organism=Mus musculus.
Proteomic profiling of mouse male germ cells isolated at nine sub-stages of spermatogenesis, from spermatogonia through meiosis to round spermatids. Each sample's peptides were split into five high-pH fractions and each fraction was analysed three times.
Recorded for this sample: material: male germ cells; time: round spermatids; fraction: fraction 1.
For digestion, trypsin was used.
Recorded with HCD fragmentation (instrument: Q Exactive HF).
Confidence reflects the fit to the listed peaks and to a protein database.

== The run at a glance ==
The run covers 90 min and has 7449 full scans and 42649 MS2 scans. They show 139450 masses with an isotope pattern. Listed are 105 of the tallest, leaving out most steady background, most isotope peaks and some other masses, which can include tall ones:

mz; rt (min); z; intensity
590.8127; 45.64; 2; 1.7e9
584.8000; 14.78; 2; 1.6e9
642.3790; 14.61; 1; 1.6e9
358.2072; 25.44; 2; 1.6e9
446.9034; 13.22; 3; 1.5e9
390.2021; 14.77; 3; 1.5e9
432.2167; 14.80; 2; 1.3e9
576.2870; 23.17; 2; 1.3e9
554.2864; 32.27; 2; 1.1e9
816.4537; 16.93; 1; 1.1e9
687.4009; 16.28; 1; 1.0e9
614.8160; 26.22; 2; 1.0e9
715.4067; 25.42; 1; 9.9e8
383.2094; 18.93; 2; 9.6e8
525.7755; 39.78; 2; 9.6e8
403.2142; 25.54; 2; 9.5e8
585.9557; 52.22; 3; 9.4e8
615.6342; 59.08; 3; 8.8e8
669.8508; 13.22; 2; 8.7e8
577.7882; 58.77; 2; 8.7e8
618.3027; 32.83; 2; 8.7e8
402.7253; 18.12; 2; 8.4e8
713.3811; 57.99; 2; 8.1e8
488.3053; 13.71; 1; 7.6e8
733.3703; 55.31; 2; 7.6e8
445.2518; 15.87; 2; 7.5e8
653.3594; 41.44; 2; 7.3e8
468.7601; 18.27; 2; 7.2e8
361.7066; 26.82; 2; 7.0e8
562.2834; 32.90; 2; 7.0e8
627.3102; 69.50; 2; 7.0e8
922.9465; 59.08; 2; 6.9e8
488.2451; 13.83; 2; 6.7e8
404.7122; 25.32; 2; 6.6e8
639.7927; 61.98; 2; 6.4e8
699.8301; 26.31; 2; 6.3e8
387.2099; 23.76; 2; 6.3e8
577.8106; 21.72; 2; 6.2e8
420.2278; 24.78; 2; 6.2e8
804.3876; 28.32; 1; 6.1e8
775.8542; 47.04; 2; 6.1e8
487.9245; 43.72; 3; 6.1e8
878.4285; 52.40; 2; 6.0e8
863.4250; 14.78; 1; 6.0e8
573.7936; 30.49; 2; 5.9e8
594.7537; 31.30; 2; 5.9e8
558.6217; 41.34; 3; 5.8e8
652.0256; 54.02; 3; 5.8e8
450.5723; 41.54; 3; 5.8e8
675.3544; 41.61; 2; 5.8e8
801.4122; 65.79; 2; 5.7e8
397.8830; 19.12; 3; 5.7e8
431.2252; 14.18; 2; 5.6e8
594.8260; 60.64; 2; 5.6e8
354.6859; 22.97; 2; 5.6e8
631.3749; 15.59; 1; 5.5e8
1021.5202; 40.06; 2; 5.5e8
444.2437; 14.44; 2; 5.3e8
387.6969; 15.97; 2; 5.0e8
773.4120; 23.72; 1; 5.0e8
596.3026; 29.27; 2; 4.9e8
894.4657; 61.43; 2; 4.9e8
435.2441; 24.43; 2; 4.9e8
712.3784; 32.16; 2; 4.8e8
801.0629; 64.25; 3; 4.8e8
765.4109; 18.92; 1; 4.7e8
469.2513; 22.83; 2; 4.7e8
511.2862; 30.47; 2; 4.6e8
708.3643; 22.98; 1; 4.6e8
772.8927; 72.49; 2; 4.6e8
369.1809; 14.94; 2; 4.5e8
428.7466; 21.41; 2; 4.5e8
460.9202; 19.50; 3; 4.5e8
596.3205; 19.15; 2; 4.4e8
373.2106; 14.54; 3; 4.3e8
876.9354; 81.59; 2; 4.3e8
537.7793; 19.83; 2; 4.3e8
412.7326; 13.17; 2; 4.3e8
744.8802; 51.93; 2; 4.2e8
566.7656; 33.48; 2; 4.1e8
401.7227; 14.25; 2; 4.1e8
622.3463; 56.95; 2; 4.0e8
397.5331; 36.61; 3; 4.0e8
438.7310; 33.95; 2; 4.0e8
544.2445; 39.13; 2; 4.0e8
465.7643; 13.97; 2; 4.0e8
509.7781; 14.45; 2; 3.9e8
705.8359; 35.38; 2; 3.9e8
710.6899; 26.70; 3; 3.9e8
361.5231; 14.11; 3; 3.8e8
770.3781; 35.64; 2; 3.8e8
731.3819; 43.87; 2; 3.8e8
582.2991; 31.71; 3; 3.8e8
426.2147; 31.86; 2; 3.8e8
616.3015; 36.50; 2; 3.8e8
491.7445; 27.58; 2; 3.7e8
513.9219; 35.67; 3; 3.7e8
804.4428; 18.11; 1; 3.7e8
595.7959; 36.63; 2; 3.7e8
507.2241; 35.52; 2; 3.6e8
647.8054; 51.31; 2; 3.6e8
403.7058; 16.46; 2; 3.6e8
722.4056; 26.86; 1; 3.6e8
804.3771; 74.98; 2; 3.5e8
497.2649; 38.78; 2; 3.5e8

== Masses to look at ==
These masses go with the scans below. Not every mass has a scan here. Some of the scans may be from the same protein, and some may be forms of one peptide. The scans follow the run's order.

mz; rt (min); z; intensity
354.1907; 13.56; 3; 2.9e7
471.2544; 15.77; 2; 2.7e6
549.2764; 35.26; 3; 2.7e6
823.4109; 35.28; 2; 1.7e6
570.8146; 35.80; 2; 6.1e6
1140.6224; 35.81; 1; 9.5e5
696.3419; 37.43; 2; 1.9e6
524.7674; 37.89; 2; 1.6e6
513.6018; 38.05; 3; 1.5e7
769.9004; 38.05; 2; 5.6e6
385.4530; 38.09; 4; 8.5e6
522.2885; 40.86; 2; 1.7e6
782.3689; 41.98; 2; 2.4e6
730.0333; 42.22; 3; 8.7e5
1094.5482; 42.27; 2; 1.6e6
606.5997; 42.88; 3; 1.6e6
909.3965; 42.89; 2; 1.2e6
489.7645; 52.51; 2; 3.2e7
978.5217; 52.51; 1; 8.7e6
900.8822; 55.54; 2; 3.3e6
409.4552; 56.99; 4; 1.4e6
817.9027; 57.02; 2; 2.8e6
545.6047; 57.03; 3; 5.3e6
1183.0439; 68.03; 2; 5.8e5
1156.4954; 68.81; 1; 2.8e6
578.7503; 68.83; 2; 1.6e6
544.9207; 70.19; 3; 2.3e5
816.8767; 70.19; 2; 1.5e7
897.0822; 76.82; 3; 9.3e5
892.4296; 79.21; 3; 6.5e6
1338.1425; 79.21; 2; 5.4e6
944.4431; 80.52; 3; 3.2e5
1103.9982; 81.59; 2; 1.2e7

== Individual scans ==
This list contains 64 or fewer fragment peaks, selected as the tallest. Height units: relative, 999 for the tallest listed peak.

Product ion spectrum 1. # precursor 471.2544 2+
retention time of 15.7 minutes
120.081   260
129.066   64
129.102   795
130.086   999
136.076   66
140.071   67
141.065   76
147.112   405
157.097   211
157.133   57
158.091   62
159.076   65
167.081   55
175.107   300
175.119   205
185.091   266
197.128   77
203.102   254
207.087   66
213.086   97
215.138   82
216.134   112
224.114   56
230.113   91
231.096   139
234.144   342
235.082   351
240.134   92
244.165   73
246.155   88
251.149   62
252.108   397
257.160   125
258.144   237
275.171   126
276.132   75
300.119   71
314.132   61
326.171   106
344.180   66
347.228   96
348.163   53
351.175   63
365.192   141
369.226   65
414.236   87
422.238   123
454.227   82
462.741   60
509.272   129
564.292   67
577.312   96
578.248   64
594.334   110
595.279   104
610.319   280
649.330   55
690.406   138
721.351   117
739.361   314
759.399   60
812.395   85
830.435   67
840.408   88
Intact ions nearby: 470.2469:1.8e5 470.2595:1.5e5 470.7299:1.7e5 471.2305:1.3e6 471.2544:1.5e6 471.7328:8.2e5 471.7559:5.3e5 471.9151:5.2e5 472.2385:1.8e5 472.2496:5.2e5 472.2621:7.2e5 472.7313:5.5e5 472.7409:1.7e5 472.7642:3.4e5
Sequence: NHLTEISK, probability 99%
Assigned peaks: 129.102 = y1-H2O | 130.086 = y1-NH3 | 147.112 = y1 | 216.134 = y2-H2O | 224.114 = a2 | 234.144 = y2 | 235.082 = b2-NH3 | 252.108 = b2 | 326.171 = internal-LTE-H2O | 344.180 = internal-LTE | 347.228 = y3 | 348.163 = b3-NH3 | 365.192 = b3 | 414.236 = y7^2 | 462.741 = p-NH3^2 | 577.312 = y5 | 595.279 = b5 | 690.406 = y6

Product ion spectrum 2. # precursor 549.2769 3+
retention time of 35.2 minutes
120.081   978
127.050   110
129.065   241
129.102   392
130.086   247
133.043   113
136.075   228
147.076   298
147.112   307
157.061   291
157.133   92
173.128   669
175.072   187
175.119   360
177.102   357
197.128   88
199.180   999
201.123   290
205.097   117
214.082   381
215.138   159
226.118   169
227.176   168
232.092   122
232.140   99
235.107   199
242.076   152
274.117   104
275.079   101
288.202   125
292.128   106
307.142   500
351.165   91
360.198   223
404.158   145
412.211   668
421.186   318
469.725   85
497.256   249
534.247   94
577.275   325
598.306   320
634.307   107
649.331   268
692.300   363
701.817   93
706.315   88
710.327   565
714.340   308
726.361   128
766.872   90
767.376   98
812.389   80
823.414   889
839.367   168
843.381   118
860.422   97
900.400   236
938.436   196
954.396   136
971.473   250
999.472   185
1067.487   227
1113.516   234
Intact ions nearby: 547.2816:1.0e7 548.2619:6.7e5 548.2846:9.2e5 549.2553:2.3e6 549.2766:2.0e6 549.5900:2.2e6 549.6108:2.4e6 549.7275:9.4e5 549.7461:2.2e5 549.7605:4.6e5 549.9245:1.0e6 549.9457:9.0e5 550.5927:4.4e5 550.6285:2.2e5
Sequence: LIALREEDEGVNC(+57.02)K, probability 99%
Assigned peaks: 129.102 = y1-H2O | 130.086 = y1-NH3 | 133.043 = imm C(cam) | 147.112 = y1 | 199.180 = a2 | 227.176 = b2 | 307.142 = y2 | 404.158 = y3-NH3 | 421.186 = y3 | 577.275 = y5 | 701.817 = y12-NH3^2 | 706.315 = y6 | 710.327 = y12^2 | 766.872 = y13^2 | 767.376 = y13^2+i | 823.414 = p^2

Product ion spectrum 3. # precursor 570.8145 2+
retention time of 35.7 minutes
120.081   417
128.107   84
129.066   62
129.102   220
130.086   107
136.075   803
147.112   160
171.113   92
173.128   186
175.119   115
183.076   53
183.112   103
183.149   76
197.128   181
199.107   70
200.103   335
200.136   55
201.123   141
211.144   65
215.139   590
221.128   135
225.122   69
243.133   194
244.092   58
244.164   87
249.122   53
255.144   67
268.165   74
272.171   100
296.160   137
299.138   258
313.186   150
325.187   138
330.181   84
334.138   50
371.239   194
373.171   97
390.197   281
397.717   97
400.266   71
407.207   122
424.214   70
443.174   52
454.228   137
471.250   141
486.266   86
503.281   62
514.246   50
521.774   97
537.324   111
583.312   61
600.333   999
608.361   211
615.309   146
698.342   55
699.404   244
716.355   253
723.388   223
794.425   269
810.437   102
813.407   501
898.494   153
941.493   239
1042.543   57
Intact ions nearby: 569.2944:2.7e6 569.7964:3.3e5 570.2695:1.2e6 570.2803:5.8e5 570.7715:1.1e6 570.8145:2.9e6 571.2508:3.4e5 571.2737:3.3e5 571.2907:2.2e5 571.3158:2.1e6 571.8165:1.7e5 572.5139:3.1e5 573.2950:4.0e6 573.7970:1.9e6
Sequence: ELAQVPINEK, probability 99%
Assigned peaks: 129.102 = y1-H2O | 130.086 = y1-NH3 | 147.112 = y1 | 215.139 = a2 | 225.122 = b2-H2O | 243.133 = b2 | 296.160 = b3-H2O | 313.186 = internal-LAQ | 325.187 = internal-QVP | 373.171 = y3-NH3 | 390.197 = y3 | 424.214 = b4-H2O | 454.228 = internal-PINE | 503.281 = y4 | 583.312 = y5-NH3 | 600.333 = y5 | 699.404 = y6 | 810.437 = y7-NH3 | 898.494 = y8

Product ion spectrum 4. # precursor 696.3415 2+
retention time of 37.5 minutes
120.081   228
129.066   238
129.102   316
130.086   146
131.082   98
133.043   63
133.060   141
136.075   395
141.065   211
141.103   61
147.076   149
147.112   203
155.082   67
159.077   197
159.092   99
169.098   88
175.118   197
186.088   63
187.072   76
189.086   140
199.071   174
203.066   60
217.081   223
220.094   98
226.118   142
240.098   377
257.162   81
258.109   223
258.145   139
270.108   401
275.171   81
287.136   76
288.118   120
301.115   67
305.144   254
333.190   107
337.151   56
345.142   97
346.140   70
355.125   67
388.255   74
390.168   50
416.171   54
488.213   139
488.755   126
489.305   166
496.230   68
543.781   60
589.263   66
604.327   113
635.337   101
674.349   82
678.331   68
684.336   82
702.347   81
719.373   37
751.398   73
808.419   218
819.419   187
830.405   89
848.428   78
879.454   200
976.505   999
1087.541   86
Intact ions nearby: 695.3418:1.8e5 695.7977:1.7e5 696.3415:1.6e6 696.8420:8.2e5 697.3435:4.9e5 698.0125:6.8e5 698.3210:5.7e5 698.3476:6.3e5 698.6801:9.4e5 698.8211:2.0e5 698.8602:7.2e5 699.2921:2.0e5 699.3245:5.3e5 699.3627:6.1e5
Sequence: ASEQPAGFDTLQK, probability 99%
Assigned peaks: 120.081 = imm F | 129.066 = internal-AG | 129.102 = y1-H2O | 130.086 = y1-NH3 | 131.082 = a2 | 141.065 = b2-H2O | 141.103 = internal-PA-CO | 147.112 = y1 | 159.077 = b2 | 169.098 = internal-PA | 189.086 = internal-SE-CO | 199.071 = internal-SE-H2O | 217.081 = internal-SE | 226.118 = internal-QP | 240.098 = internal-EQ-H2O | 257.162 = y2-H2O | 258.109 = internal-EQ | 258.145 = y2-NH3 | 270.108 = b3-H2O | 275.171 = y2 | 288.118 = b3 | 345.142 = internal-SEQ | 388.255 = y3 | 416.171 = b4 | 488.213 = internal-PAGFD | 488.755 = y9^2 | 489.305 = y4 | 543.781 = y10-H2O^2 | 589.263 = internal-PAGFDT | 604.327 = y5 | 751.398 = y6 | 808.419 = y7 | 879.454 = y8 | 976.505 = y9 | 1087.541 = y10-NH3

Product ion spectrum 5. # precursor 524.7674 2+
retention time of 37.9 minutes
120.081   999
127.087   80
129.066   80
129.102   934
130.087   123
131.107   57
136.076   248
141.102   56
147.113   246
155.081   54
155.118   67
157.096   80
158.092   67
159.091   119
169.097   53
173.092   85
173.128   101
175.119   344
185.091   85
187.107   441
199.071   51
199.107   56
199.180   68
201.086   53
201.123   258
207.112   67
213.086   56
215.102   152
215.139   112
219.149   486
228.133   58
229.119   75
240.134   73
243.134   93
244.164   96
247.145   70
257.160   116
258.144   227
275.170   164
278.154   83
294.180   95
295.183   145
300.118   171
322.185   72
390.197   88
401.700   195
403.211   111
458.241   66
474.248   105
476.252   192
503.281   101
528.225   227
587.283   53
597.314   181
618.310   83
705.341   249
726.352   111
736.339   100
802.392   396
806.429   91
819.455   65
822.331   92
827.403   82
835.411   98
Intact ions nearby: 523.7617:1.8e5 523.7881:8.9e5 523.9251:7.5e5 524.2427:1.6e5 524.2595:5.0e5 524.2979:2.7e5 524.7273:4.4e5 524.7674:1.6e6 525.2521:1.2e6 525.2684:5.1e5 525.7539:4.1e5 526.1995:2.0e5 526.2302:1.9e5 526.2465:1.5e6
Sequence: VFPSDLDQK, probability 99%
Assigned peaks: 120.081 = imm F | 129.102 = y1-H2O | 130.087 = y1-NH3 | 147.113 = y1 | 219.149 = a2 | 247.145 = b2 | 257.160 = y2-H2O | 258.144 = y2-NH3 | 275.170 = y2 | 300.118 = internal-PSD | 390.197 = y3 | 401.700 = y7^2 | 503.281 = y4 | 528.225 = internal-PSDLD | 618.310 = y5 | 705.341 = y6 | 802.392 = y7

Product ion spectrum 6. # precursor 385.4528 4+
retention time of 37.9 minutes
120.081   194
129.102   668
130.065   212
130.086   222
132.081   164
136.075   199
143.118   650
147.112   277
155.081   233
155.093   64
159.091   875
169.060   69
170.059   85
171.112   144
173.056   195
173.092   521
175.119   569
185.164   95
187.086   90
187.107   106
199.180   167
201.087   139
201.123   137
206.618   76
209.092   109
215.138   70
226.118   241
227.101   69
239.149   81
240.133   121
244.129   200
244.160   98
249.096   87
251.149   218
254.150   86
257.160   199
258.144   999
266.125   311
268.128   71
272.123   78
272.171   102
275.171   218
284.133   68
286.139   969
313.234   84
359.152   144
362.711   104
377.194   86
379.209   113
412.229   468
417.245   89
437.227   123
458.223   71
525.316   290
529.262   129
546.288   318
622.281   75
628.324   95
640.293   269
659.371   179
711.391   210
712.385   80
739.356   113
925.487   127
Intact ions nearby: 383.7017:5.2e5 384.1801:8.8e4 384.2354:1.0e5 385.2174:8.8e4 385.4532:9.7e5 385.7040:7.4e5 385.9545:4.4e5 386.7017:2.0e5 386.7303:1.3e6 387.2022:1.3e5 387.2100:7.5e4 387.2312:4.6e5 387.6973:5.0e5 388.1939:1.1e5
Sequence: AEGIDKDVWLHQK, probability 99%
Assigned peaks: 129.102 = y1-H2O | 130.086 = y1-NH3 | 147.112 = y1 | 159.091 = imm W | 173.092 = a2 | 201.087 = b2 | 206.618 = y3^2 | 257.160 = y2-H2O | 258.144 = y2-NH3 | 275.171 = y2 | 286.139 = internal-GID | 379.209 = internal-LHQ | 412.229 = y3 | 437.227 = internal-WLH | 458.223 = internal-DKDV | 525.316 = y4 | 711.391 = y5 | 925.487 = y7

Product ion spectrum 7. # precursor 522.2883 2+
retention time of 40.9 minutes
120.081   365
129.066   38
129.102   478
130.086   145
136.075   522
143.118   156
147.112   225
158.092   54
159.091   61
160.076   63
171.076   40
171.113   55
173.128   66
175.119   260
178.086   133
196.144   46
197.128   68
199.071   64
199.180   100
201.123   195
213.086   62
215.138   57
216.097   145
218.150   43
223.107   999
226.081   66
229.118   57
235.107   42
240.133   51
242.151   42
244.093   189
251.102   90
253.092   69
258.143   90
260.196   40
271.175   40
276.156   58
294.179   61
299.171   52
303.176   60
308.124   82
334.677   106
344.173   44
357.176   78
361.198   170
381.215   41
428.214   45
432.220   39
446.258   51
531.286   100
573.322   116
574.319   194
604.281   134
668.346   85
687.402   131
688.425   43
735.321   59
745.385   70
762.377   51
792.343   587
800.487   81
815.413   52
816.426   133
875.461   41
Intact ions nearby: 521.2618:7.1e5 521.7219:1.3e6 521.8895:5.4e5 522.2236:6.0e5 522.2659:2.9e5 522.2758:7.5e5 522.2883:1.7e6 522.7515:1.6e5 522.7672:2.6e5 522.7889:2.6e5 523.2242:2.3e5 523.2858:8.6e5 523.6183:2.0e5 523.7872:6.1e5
Sequence: NELLGAGIEK, probability 99%
Assigned peaks: 129.102 = y1-H2O | 130.086 = y1-NH3 | 147.112 = y1 | 216.097 = a2 | 226.081 = b2-H2O | 244.093 = b2 | 258.143 = y2-H2O | 276.156 = y2 | 357.176 = b3 | 446.258 = y4 | 574.319 = y6 | 687.402 = y7 | 800.487 = y8
Probably co-isolated: SYGMNEWR (2+), giving 175.119 = y1 | 251.102 = b2 | 308.124 = b3 | 361.198 = y2 | 604.281 = y4 | 735.321 = y5 | 792.343 = y6

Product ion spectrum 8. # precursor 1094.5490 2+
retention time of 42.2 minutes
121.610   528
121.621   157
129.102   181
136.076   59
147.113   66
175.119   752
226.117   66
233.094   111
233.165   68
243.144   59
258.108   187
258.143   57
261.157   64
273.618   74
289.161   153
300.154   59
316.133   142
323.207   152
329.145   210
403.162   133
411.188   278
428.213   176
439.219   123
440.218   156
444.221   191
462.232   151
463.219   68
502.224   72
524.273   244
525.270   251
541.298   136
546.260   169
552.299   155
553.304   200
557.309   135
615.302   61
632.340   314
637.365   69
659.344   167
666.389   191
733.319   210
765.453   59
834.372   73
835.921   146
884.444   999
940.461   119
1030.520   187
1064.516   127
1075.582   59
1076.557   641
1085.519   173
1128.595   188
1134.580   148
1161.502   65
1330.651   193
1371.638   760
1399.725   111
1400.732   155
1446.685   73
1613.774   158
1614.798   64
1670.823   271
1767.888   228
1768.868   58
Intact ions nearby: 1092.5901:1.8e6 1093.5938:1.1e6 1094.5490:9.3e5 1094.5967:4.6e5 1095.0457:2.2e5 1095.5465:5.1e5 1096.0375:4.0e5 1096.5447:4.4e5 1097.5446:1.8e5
Sequence: FINSINKPLTAQESEEPDR, probability 90%
Assigned peaks: 175.119 = y1 | 233.165 = a2 | 261.157 = b2 | 444.221 = b4-H2O | 462.232 = b4 | 557.309 = b5-H2O | 1161.502 = y10 | 1371.638 = y12 | 1613.774 = y14
Probably co-isolated: MTTSPPKDSDQLEVIQENR (2+), giving 233.094 = b2 | 289.161 = y2 | 546.260 = y4 | 659.344 = y5 | 1128.595 = y9 | 1330.651 = y11 | 1670.823 = y14 | 1767.888 = y15

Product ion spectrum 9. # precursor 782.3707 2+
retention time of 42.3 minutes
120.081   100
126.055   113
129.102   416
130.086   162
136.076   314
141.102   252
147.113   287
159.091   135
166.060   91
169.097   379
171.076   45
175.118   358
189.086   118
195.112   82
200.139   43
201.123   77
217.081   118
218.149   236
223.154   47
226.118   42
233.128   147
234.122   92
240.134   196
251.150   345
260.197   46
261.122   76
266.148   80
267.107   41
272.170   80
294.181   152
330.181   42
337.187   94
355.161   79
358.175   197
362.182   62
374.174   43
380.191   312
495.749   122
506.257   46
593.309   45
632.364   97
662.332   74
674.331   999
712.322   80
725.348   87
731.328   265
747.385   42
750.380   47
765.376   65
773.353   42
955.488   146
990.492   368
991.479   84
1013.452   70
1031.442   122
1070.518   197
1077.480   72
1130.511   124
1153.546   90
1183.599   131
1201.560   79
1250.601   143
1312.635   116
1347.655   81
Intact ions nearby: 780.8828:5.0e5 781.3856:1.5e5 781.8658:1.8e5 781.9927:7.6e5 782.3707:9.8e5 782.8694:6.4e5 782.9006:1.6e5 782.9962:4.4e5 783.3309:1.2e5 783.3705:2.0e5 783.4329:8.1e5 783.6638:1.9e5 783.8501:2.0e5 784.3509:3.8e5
Sequence: SEPPYPQEMSTVAK, probability 99%
Assigned peaks: 129.102 = y1-H2O | 130.086 = y1-NH3 | 136.076 = imm Y | 147.113 = y1 | 189.086 = a2 | 200.139 = y2-H2O | 201.123 = y2-NH3 | 217.081 = b2 | 218.149 = y2 | 355.161 = internal-PQE | 358.175 = internal-PPY | 495.749 = y9^2 | 674.331 = y12^2 | 712.322 = internal-PPYPQE | 765.376 = y7 | 990.492 = y9 | 1153.546 = y10 | 1250.601 = y11 | 1347.655 = y12

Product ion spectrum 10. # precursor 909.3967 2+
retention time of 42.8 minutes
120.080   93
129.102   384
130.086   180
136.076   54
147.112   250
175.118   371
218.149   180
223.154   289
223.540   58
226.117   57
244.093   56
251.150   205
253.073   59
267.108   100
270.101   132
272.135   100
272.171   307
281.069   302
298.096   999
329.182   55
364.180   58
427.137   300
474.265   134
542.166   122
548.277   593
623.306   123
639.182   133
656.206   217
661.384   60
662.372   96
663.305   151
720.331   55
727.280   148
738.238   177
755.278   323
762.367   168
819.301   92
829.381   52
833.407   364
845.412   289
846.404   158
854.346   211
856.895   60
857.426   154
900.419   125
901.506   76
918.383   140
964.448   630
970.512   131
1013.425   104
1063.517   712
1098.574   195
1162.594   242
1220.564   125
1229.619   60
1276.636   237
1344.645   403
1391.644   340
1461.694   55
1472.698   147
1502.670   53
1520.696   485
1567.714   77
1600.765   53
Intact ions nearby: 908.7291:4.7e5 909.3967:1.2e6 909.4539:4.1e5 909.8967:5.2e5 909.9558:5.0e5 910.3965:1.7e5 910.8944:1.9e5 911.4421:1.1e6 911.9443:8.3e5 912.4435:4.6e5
Sequence: C(+57.02)HEDNVVMAVDSATNR, probability 99%
Assigned peaks: 175.118 = y1 | 267.108 = internal-HE | 270.101 = a2 | 272.135 = y2-NH3 | 298.096 = b2 | 427.137 = b3 | 542.166 = b4 | 548.277 = y5 | 639.182 = b5-NH3 | 656.206 = b5 | 663.305 = y6 | 727.280 = a6 | 755.278 = b6 | 762.367 = y7 | 829.381 = y15^2 | 833.407 = y8 | 854.346 = b7 | 964.448 = y9 | 1063.517 = y10 | 1162.594 = y11 | 1276.636 = y12 | 1391.644 = y13 | 1502.670 = y14-H2O | 1520.696 = y14

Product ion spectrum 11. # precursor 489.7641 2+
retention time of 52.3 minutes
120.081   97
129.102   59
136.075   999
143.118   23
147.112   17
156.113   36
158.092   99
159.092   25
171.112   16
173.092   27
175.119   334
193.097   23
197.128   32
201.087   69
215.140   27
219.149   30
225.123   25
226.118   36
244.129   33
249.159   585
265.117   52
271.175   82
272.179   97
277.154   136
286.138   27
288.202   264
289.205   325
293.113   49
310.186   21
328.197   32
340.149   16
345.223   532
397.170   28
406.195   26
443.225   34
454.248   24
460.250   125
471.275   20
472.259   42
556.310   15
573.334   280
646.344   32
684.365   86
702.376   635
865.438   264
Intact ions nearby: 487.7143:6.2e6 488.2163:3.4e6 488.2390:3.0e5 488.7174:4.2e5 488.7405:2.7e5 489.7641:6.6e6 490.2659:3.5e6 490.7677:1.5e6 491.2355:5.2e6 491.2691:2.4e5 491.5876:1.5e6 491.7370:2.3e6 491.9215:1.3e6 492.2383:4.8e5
Sequence: LYELDGLR, probability 99%
Assigned peaks: 136.075 = imm Y | 143.118 = internal-GL-CO | 158.092 = y1-NH3 | 171.112 = internal-GL | 175.119 = y1 | 249.159 = a2 | 265.117 = internal-YE-CO | 271.175 = y2-NH3 | 277.154 = b2 | 286.138 = internal-LDG | 288.202 = y2 | 293.113 = internal-YE | 328.197 = y3-NH3 | 345.223 = y3 | 406.195 = b3 | 443.225 = y4-NH3 | 460.250 = y4 | 556.310 = y5-NH3 | 573.334 = y5 | 684.365 = y6-H2O | 702.376 = y6 | 865.438 = y7

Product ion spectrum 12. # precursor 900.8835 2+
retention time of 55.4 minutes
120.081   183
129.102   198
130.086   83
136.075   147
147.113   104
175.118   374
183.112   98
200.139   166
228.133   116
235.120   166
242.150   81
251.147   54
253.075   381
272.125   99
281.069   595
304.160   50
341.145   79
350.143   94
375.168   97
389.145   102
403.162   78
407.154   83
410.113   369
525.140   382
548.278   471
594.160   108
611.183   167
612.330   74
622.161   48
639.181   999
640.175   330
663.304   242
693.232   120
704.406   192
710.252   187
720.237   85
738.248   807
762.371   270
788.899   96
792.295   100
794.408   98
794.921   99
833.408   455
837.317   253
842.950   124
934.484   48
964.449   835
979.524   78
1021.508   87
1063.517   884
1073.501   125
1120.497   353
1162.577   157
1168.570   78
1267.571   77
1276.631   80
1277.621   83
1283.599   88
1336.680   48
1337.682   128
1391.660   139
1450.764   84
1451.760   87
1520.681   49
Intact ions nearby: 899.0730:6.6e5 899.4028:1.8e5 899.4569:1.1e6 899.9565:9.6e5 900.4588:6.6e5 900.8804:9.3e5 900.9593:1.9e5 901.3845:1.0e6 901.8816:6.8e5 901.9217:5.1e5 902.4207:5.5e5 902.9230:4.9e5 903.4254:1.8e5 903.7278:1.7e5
Against scan 10, the neutral mass is about 17.03 Da lighter. The peaks in common include that scan's y6, y7, y8, y9, y10, y11, y12 and y13. Moved by the same mass: scan 10's b2 to 281.069, b3 to 410.113, b4 to 525.140, b5 to 639.181, b6 to 738.248.
Sequence: C(+39.99)HEDNVVMAVDSATNR, probability 75%; something unlisted, probability 25%
Assigned peaks: 175.118 = y1 | 253.075 = a2 | 281.069 = b2 | 410.113 = b3 | 525.140 = b4 | 548.278 = y5 | 611.183 = a5 | 639.181 = b5 | 663.304 = y6 | 710.252 = a6 | 720.237 = b6-H2O | 738.248 = b6 | 762.371 = y7 | 833.408 = y8 | 837.317 = b7 | 964.449 = y9 | 1063.517 = y10 | 1162.577 = y11 | 1276.631 = y12 | 1391.660 = y13

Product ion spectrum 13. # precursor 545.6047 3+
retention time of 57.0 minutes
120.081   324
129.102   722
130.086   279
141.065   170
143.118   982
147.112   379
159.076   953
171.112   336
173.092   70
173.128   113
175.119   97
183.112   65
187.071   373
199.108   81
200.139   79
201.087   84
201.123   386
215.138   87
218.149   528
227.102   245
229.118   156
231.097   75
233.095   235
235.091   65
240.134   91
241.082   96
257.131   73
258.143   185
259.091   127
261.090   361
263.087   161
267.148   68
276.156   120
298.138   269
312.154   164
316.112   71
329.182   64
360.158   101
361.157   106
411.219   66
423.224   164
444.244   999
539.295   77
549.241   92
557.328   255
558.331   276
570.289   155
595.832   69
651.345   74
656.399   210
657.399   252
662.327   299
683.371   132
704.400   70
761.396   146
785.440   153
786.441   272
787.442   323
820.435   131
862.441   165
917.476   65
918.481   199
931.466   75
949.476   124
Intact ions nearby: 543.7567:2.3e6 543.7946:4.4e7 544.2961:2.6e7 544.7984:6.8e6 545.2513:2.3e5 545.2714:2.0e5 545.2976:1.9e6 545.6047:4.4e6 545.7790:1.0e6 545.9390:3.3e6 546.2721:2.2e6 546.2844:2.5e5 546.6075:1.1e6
Sequence: DAEEIKEHLFFEK, probability 99%
Assigned peaks: 120.081 = imm F | 129.102 = y1-H2O | 130.086 = y1-NH3 | 147.112 = y1 | 159.076 = a2 | 187.071 = b2 | 258.143 = y2-H2O | 276.156 = y2 | 316.112 = b3 | 423.224 = y3 | 539.295 = y8^2 | 570.289 = y4 | 595.832 = y9^2 | 651.345 = y10-H2O^2 | 683.371 = y5 | 820.435 = y6 | 931.466 = y7-H2O | 949.476 = y7

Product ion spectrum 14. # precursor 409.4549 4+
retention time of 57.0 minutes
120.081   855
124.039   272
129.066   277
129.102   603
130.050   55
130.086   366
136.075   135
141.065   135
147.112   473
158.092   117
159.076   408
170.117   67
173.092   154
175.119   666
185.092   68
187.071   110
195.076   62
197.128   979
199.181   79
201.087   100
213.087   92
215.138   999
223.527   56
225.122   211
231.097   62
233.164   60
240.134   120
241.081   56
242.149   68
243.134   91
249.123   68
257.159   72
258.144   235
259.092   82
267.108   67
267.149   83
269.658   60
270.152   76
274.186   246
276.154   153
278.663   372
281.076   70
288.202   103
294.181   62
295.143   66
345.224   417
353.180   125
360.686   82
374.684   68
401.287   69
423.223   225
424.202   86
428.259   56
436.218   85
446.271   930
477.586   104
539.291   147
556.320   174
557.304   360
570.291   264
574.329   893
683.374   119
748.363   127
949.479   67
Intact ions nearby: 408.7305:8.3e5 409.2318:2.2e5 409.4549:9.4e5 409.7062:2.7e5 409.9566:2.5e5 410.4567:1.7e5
Same neutral mass as scan 13, at another charge and at about the same time. Recurring here: scan 13's b2, y1, y2, y3, y4, y5, y7 and y8^2.
Sequence: DAEEIKEHLFFEK, probability 99%
Assigned peaks: 120.081 = imm F | 129.102 = y1-H2O | 130.086 = y1-NH3 | 147.112 = y1 | 159.076 = a2 | 187.071 = b2 | 258.144 = y2-H2O | 276.154 = y2 | 423.223 = y3 | 539.291 = y8^2 | 570.291 = y4 | 683.374 = y5 | 949.479 = y7

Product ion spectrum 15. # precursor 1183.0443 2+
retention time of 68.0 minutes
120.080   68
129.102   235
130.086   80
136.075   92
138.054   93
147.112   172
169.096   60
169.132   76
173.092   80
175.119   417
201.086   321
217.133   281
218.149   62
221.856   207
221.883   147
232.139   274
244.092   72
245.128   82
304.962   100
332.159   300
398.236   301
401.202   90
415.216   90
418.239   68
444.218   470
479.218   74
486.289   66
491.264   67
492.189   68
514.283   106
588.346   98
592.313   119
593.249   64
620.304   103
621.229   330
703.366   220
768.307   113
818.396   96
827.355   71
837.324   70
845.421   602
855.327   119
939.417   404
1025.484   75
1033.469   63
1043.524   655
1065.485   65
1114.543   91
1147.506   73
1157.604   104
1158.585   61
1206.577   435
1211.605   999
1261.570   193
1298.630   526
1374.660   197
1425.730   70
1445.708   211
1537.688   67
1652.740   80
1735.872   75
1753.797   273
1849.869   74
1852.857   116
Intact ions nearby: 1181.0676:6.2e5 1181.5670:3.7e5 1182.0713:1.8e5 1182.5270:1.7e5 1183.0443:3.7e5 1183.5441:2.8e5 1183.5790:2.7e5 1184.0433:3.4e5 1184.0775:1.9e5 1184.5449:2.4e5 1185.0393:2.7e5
Sequence: EAVPFSC(+57.02)EFSPAPTPQEC(+57.02)LAK, probability 99%
Assigned peaks: 120.080 = imm F | 129.102 = y1-H2O | 130.086 = y1-NH3 | 147.112 = y1 | 173.092 = a2 | 201.086 = b2 | 218.149 = y2 | 332.159 = internal-PFS | 491.264 = y4 | 492.189 = internal-PFSC(+57.02) | 620.304 = y5 | 621.229 = internal-PFSC(+57.02)E | 845.421 = y7 | 1033.469 = y18^2 | 1043.524 = y9 | 1114.543 = y10 | 1211.605 = y11 | 1298.630 = y12 | 1445.708 = y13

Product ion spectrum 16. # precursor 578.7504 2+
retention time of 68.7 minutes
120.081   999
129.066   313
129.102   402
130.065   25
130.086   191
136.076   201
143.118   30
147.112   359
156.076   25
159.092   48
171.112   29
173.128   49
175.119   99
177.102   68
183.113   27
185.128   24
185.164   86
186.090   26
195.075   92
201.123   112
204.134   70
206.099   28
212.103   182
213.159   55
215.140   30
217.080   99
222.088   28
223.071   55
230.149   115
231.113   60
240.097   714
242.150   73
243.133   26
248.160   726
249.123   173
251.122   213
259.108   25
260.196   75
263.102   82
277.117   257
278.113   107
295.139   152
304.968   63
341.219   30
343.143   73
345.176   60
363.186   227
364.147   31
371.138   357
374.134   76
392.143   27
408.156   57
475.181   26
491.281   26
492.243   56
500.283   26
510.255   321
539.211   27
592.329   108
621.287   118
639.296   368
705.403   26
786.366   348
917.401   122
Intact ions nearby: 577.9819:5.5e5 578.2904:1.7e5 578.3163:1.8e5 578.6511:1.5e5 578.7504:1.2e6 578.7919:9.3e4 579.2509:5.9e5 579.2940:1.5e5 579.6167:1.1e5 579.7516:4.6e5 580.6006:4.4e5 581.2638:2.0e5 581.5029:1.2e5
Sequence: (-17.03)-QQMFEFDTK, probability 99%
Assigned peaks: 120.081 = imm F | 129.102 = y1-H2O | 130.086 = y1-NH3 | 147.112 = y1 | 212.103 = a2 | 217.080 = internal-DT | 222.088 = b2-H2O | 223.071 = b2-NH3 | 230.149 = y2-H2O | 240.097 = b2 | 248.160 = y2 | 249.123 = internal-FE-CO | 259.108 = internal-FE-H2O | 263.102 = internal-FD | 277.117 = internal-FE | 343.143 = a3 | 345.176 = y3-H2O | 363.186 = y3 | 364.147 = internal-FDT | 371.138 = b3 | 374.134 = internal-EFD-H2O | 392.143 = internal-EFD | 408.156 = internal-MFE | 492.243 = y4-H2O | 510.255 = y4 | 539.211 = internal-FEFD | 621.287 = y5-H2O | 639.296 = y5 | 786.366 = y6 | 917.401 = y7

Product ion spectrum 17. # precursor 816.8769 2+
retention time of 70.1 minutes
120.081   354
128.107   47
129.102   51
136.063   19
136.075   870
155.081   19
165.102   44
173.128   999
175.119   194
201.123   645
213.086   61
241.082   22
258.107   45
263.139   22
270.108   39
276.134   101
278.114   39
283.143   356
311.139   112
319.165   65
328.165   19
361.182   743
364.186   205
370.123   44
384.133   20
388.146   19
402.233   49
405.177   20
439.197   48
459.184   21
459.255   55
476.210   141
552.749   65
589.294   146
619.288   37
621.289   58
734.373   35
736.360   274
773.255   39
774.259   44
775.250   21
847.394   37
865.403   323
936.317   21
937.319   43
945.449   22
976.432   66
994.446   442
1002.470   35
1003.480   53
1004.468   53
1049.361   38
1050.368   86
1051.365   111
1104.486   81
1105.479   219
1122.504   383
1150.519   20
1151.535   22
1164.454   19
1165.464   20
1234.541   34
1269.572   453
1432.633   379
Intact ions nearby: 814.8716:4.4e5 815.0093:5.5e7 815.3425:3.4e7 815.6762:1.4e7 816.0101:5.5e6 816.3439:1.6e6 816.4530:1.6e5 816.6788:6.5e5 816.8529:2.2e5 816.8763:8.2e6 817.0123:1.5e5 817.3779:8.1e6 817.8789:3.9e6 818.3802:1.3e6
Sequence: TVYFQEEFLDGER, probability 99%
Assigned peaks: 120.081 = imm F | 136.075 = imm Y | 173.128 = a2 | 175.119 = y1 | 201.123 = b2 | 258.107 = internal-QE | 263.139 = internal-VY | 276.134 = internal-FQ | 283.143 = internal-YF-CO | 311.139 = internal-YF | 361.182 = y3 | 364.186 = b3 | 405.177 = internal-FQE | 439.197 = internal-YFQ | 459.184 = y4-NH3 | 476.210 = y4 | 552.749 = y9-H2O^2 | 589.294 = y5 | 736.360 = y6 | 847.394 = y7-H2O | 865.403 = y7 | 976.432 = y8-H2O | 994.446 = y8 | 1104.486 = y9-H2O | 1105.479 = y9-NH3 | 1122.504 = y9 | 1269.572 = y10 | 1432.633 = y11

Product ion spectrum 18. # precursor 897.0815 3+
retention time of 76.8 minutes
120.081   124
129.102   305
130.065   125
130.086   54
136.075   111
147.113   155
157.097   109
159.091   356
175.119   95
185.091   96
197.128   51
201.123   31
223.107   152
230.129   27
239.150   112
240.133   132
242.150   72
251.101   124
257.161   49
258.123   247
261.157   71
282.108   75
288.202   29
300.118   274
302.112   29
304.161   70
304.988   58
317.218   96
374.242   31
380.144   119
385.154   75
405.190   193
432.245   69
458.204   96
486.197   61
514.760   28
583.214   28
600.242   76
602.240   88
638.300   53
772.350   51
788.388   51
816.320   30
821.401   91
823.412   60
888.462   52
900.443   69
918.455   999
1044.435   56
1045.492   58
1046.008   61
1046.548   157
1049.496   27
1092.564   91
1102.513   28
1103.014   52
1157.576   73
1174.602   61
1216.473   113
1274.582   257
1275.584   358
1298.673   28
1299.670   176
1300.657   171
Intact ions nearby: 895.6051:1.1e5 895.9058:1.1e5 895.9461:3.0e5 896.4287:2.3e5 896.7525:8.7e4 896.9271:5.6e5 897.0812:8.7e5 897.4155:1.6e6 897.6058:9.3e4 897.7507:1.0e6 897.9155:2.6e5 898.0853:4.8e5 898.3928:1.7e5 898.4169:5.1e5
Sequence: PSDWNSELDGDWLQKPPYEDGLK, probability 99%
Assigned peaks: 129.102 = y1-H2O | 130.086 = y1-NH3 | 136.075 = imm Y | 147.113 = y1 | 157.097 = a2 | 159.091 = imm W | 185.091 = b2 | 242.150 = internal-LQ | 257.161 = internal-QK | 282.108 = b3-H2O | 300.118 = b3 | 302.112 = internal-DW | 317.218 = y3 | 432.245 = y4 | 458.204 = a4 | 486.197 = b4 | 583.214 = b5-NH3 | 600.242 = b5 | 602.240 = internal-PPYED | 816.320 = b7 | 821.401 = y7 | 823.412 = y14^2 | 900.443 = y8-H2O | 918.455 = y8 | 1046.548 = y9 | 1157.576 = y10-NH3 | 1174.602 = y10 | 1216.473 = b11

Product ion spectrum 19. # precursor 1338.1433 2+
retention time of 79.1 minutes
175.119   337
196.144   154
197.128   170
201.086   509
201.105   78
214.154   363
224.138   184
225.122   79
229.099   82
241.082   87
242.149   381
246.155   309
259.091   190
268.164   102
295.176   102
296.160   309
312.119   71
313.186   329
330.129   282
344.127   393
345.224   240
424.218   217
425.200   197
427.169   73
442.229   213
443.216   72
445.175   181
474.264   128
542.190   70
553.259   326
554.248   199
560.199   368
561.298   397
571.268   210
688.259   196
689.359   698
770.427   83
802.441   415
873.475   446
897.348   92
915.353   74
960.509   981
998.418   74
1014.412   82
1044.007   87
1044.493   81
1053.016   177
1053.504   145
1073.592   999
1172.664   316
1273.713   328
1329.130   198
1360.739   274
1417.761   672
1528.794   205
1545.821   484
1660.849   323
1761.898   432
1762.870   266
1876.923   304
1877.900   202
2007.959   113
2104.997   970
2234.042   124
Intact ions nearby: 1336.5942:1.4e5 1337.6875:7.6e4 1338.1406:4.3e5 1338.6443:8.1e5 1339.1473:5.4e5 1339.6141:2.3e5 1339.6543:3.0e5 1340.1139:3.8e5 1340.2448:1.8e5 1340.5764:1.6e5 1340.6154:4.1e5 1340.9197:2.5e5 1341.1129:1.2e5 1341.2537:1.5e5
Sequence: QLAEEPMDTDQGSTVLSAIQSEVAR, probability 99%
Assigned peaks: 175.119 = y1 | 201.086 = internal-AE | 201.105 = internal-PM-CO | 214.154 = a2 | 224.138 = b2-H2O | 225.122 = b2-NH3 | 229.099 = internal-PM | 241.082 = internal-EE-H2O | 242.149 = b2 | 246.155 = y2 | 259.091 = internal-EE | 295.176 = b3-H2O | 296.160 = b3-NH3 | 312.119 = internal-AEE-H2O | 313.186 = b3 | 330.129 = internal-AEE | 344.127 = internal-PMD | 345.224 = y3 | 424.218 = b4-H2O | 425.200 = b4-NH3 | 442.229 = b4 | 443.216 = internal-LAEE | 445.175 = internal-PMDT | 474.264 = y4 | 553.259 = b5-H2O | 554.248 = b5-NH3 | 560.199 = internal-PMDTD | 561.298 = y5 | 571.268 = b5 | 688.259 = internal-PMDTDQ | 689.359 = y6 | 802.441 = y7 | 873.475 = y8 | 960.509 = y9 | 998.418 = b9-NH3 | 1044.007 = y20-H2O^2 | 1044.493 = y20-NH3^2 | 1053.016 = y20^2 | 1073.592 = y10 | 1172.664 = y11 | 1273.713 = y12 | 1329.130 = p-H2O^2 | 1360.739 = y13 | 1417.761 = y14 | 1528.794 = y15-NH3 | 1545.821 = y15 | 1660.849 = y16 | 1761.898 = y17 | 1876.923 = y18 | 2007.959 = y19 | 2104.997 = y20 | 2234.042 = y21

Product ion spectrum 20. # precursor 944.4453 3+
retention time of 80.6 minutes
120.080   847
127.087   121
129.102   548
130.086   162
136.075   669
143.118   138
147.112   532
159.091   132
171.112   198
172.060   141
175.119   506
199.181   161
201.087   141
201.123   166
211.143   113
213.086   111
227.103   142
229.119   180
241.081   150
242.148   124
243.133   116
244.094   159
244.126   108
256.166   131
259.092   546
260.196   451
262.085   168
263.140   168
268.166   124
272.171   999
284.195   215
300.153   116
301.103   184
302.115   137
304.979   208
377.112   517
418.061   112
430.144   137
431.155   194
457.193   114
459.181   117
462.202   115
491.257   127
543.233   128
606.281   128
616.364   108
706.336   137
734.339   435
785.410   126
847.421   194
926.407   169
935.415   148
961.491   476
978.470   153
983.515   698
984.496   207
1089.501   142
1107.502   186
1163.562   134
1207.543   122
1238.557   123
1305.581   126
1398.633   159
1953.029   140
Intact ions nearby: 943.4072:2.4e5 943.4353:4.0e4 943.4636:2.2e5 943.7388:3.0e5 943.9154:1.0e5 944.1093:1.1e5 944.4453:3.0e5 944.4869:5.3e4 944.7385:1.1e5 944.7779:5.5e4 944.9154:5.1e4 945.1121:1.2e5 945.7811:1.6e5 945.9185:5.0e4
Sequence: AVIISDNAVDNDSFYVEMIQDSTQR isolated at M+1, probability 80%; AVIISDN(+0.98)AVDNDSFYVEMIQDSTQR, probability 10%
The 1 Da shift has two readings: isotope or deamidation.
Assigned peaks (top candidate): 120.080 = imm F | 136.075 = imm Y | 143.118 = a2 | 171.112 = b2 | 175.119 = y1 | 284.195 = b3 | 491.257 = y4 | 606.281 = y5 | 734.339 = y6 | 847.421 = y7 | 978.470 = y8 | 1089.501 = y9-H2O | 1107.502 = y9

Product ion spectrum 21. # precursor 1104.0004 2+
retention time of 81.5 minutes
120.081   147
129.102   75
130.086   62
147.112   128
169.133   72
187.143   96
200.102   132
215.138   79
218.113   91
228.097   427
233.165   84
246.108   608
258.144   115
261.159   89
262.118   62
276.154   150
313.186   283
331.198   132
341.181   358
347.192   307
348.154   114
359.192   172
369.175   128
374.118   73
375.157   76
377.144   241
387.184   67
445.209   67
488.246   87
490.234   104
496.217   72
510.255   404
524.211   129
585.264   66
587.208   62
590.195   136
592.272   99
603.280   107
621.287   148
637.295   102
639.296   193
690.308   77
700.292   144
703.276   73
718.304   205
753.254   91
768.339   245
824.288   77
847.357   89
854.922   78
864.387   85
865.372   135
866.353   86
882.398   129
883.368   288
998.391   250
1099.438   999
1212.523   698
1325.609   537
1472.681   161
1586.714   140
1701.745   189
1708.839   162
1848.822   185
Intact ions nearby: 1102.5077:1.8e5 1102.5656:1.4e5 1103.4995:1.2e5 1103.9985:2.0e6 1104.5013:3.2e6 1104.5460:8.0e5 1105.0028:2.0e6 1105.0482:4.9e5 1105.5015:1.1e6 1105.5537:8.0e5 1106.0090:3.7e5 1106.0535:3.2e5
Sequence: SGTIFDNFLITDDEEYAEK, probability 99%
Assigned peaks: 120.081 = imm F | 129.102 = y1-H2O | 130.086 = y1-NH3 | 147.112 = y1 | 187.143 = internal-TI-CO | 215.138 = internal-TI | 218.113 = a3 | 228.097 = b3-H2O | 233.165 = internal-IF-CO | 246.108 = b3 | 258.144 = y2-H2O | 261.159 = internal-IF | 262.118 = internal-NF | 276.154 = y2 | 331.198 = a4 | 341.181 = b4-H2O | 347.192 = y3 | 359.192 = b4 | 374.118 = internal-DEE | 377.144 = internal-FDN | 488.246 = b5-H2O | 510.255 = y4 | 524.211 = internal-FDNF | 603.280 = b6-H2O | 621.287 = b6 | 639.296 = y5 | 718.304 = b7-NH3 | 768.339 = y6 | 864.387 = b8-H2O | 865.372 = b8-NH3 | 882.398 = b8 | 883.368 = y7 | 998.391 = y8 | 1099.438 = y9 | 1212.523 = y10 | 1325.609 = y11 | 1472.681 = y12 | 1586.714 = y13 | 1701.745 = y14 | 1848.822 = y15

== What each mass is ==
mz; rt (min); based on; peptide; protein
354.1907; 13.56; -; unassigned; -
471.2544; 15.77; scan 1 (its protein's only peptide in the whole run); NHLTEISK; BC022960 protein (Q8R1X0) (rests on one peptide)
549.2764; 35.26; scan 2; LIALREEDEGVNC(+57.02)K; Kctd18
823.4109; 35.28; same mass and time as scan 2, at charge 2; LIALREEDEGVNC(+57.02)K; Kctd18
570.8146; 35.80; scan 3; ELAQVPINEK; Pde8a
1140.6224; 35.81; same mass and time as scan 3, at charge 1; ELAQVPINEK; Pde8a
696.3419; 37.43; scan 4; ASEQPAGFDTLQK; Mtmr3
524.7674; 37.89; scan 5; VFPSDLDQK; Calr3
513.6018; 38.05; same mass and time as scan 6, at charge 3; AEGIDKDVWLHQK; Calr3
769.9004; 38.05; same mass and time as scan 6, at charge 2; AEGIDKDVWLHQK; Calr3
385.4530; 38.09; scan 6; AEGIDKDVWLHQK; Calr3
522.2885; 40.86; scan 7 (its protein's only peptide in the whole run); NELLGAGIEK; Fzr1 (rests on one peptide)
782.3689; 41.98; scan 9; SEPPYPQEMSTVAK; Rps6ka5
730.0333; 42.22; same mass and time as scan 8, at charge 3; FINSINKPLTAQESEEPDR; Pde8a
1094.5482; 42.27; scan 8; FINSINKPLTAQESEEPDR; Pde8a
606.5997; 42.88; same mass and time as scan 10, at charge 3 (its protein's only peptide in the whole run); C(+57.02)HEDNVVMAVDSATNR; Eif2b5 (rests on one peptide)
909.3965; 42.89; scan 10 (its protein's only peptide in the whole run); C(+57.02)HEDNVVMAVDSATNR; Eif2b5 (rests on one peptide)
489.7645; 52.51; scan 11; LYELDGLR; Uchl5
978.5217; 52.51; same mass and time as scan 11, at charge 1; LYELDGLR; Uchl5
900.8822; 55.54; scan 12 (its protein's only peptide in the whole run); C(+39.99)HEDNVVMAVDSATNR (uncertain); Eif2b5, if the peptide is right (rests on one peptide)
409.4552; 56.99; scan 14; DAEEIKEHLFFEK; Rps6ka5
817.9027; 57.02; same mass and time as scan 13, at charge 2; DAEEIKEHLFFEK; Rps6ka5
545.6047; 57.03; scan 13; DAEEIKEHLFFEK; Rps6ka5
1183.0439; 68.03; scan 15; EAVPFSC(+57.02)EFSPAPTPQEC(+57.02)LAK; Ttc27
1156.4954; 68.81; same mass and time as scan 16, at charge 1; (-17.03)-QQMFEFDTK; Uchl5
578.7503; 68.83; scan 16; (-17.03)-QQMFEFDTK; Uchl5
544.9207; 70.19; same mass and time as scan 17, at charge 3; TVYFQEEFLDGER; Calr3
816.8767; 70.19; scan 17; TVYFQEEFLDGER; Calr3
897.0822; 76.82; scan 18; PSDWNSELDGDWLQKPPYEDGLK; Calr3
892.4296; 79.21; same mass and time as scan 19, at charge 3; QLAEEPMDTDQGSTVLSAIQSEVAR; a variant or close relative of Uchl5
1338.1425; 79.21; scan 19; QLAEEPMDTDQGSTVLSAIQSEVAR; a variant or close relative of Uchl5
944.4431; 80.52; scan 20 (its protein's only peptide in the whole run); AVIISDNAVDNDSFYVEMIQDSTQR isolated at M+1 (uncertain); Pradc1 (rests on one peptide)
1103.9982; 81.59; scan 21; SGTIFDNFLITDDEEYAEK; Calr3

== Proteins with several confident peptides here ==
- Scans 3 and 8: 2 peptides of High affinity cAMP-specific and IBMX-insensitive 3',5'-cyclic phosphodiesterase 8A (Pde8a, O88502). These scans cover residues 255-264 and 675-693 of its 823 residues.
- Scans 5, 6, 17, 18 and 21: 5 peptides of Calreticulin-3 (Calr3, Q9D9Q6). These scans cover residues 20-32, 112-120, 241-276 and 306-324 of its 380 residues.
- Scans 9, 13 and 14: 2 peptides of Ribosomal protein S6 kinase alpha-5 (Rps6ka5, Q8C050). These scans cover residues 273-286 and 307-319 of its 863 residues.
- Scans 11, 16 and 19: 3 peptides of Ubiquitin carboxyl-terminal hydrolase isozyme L5 (Uchl5, Q9WUP7) or of its close relatives.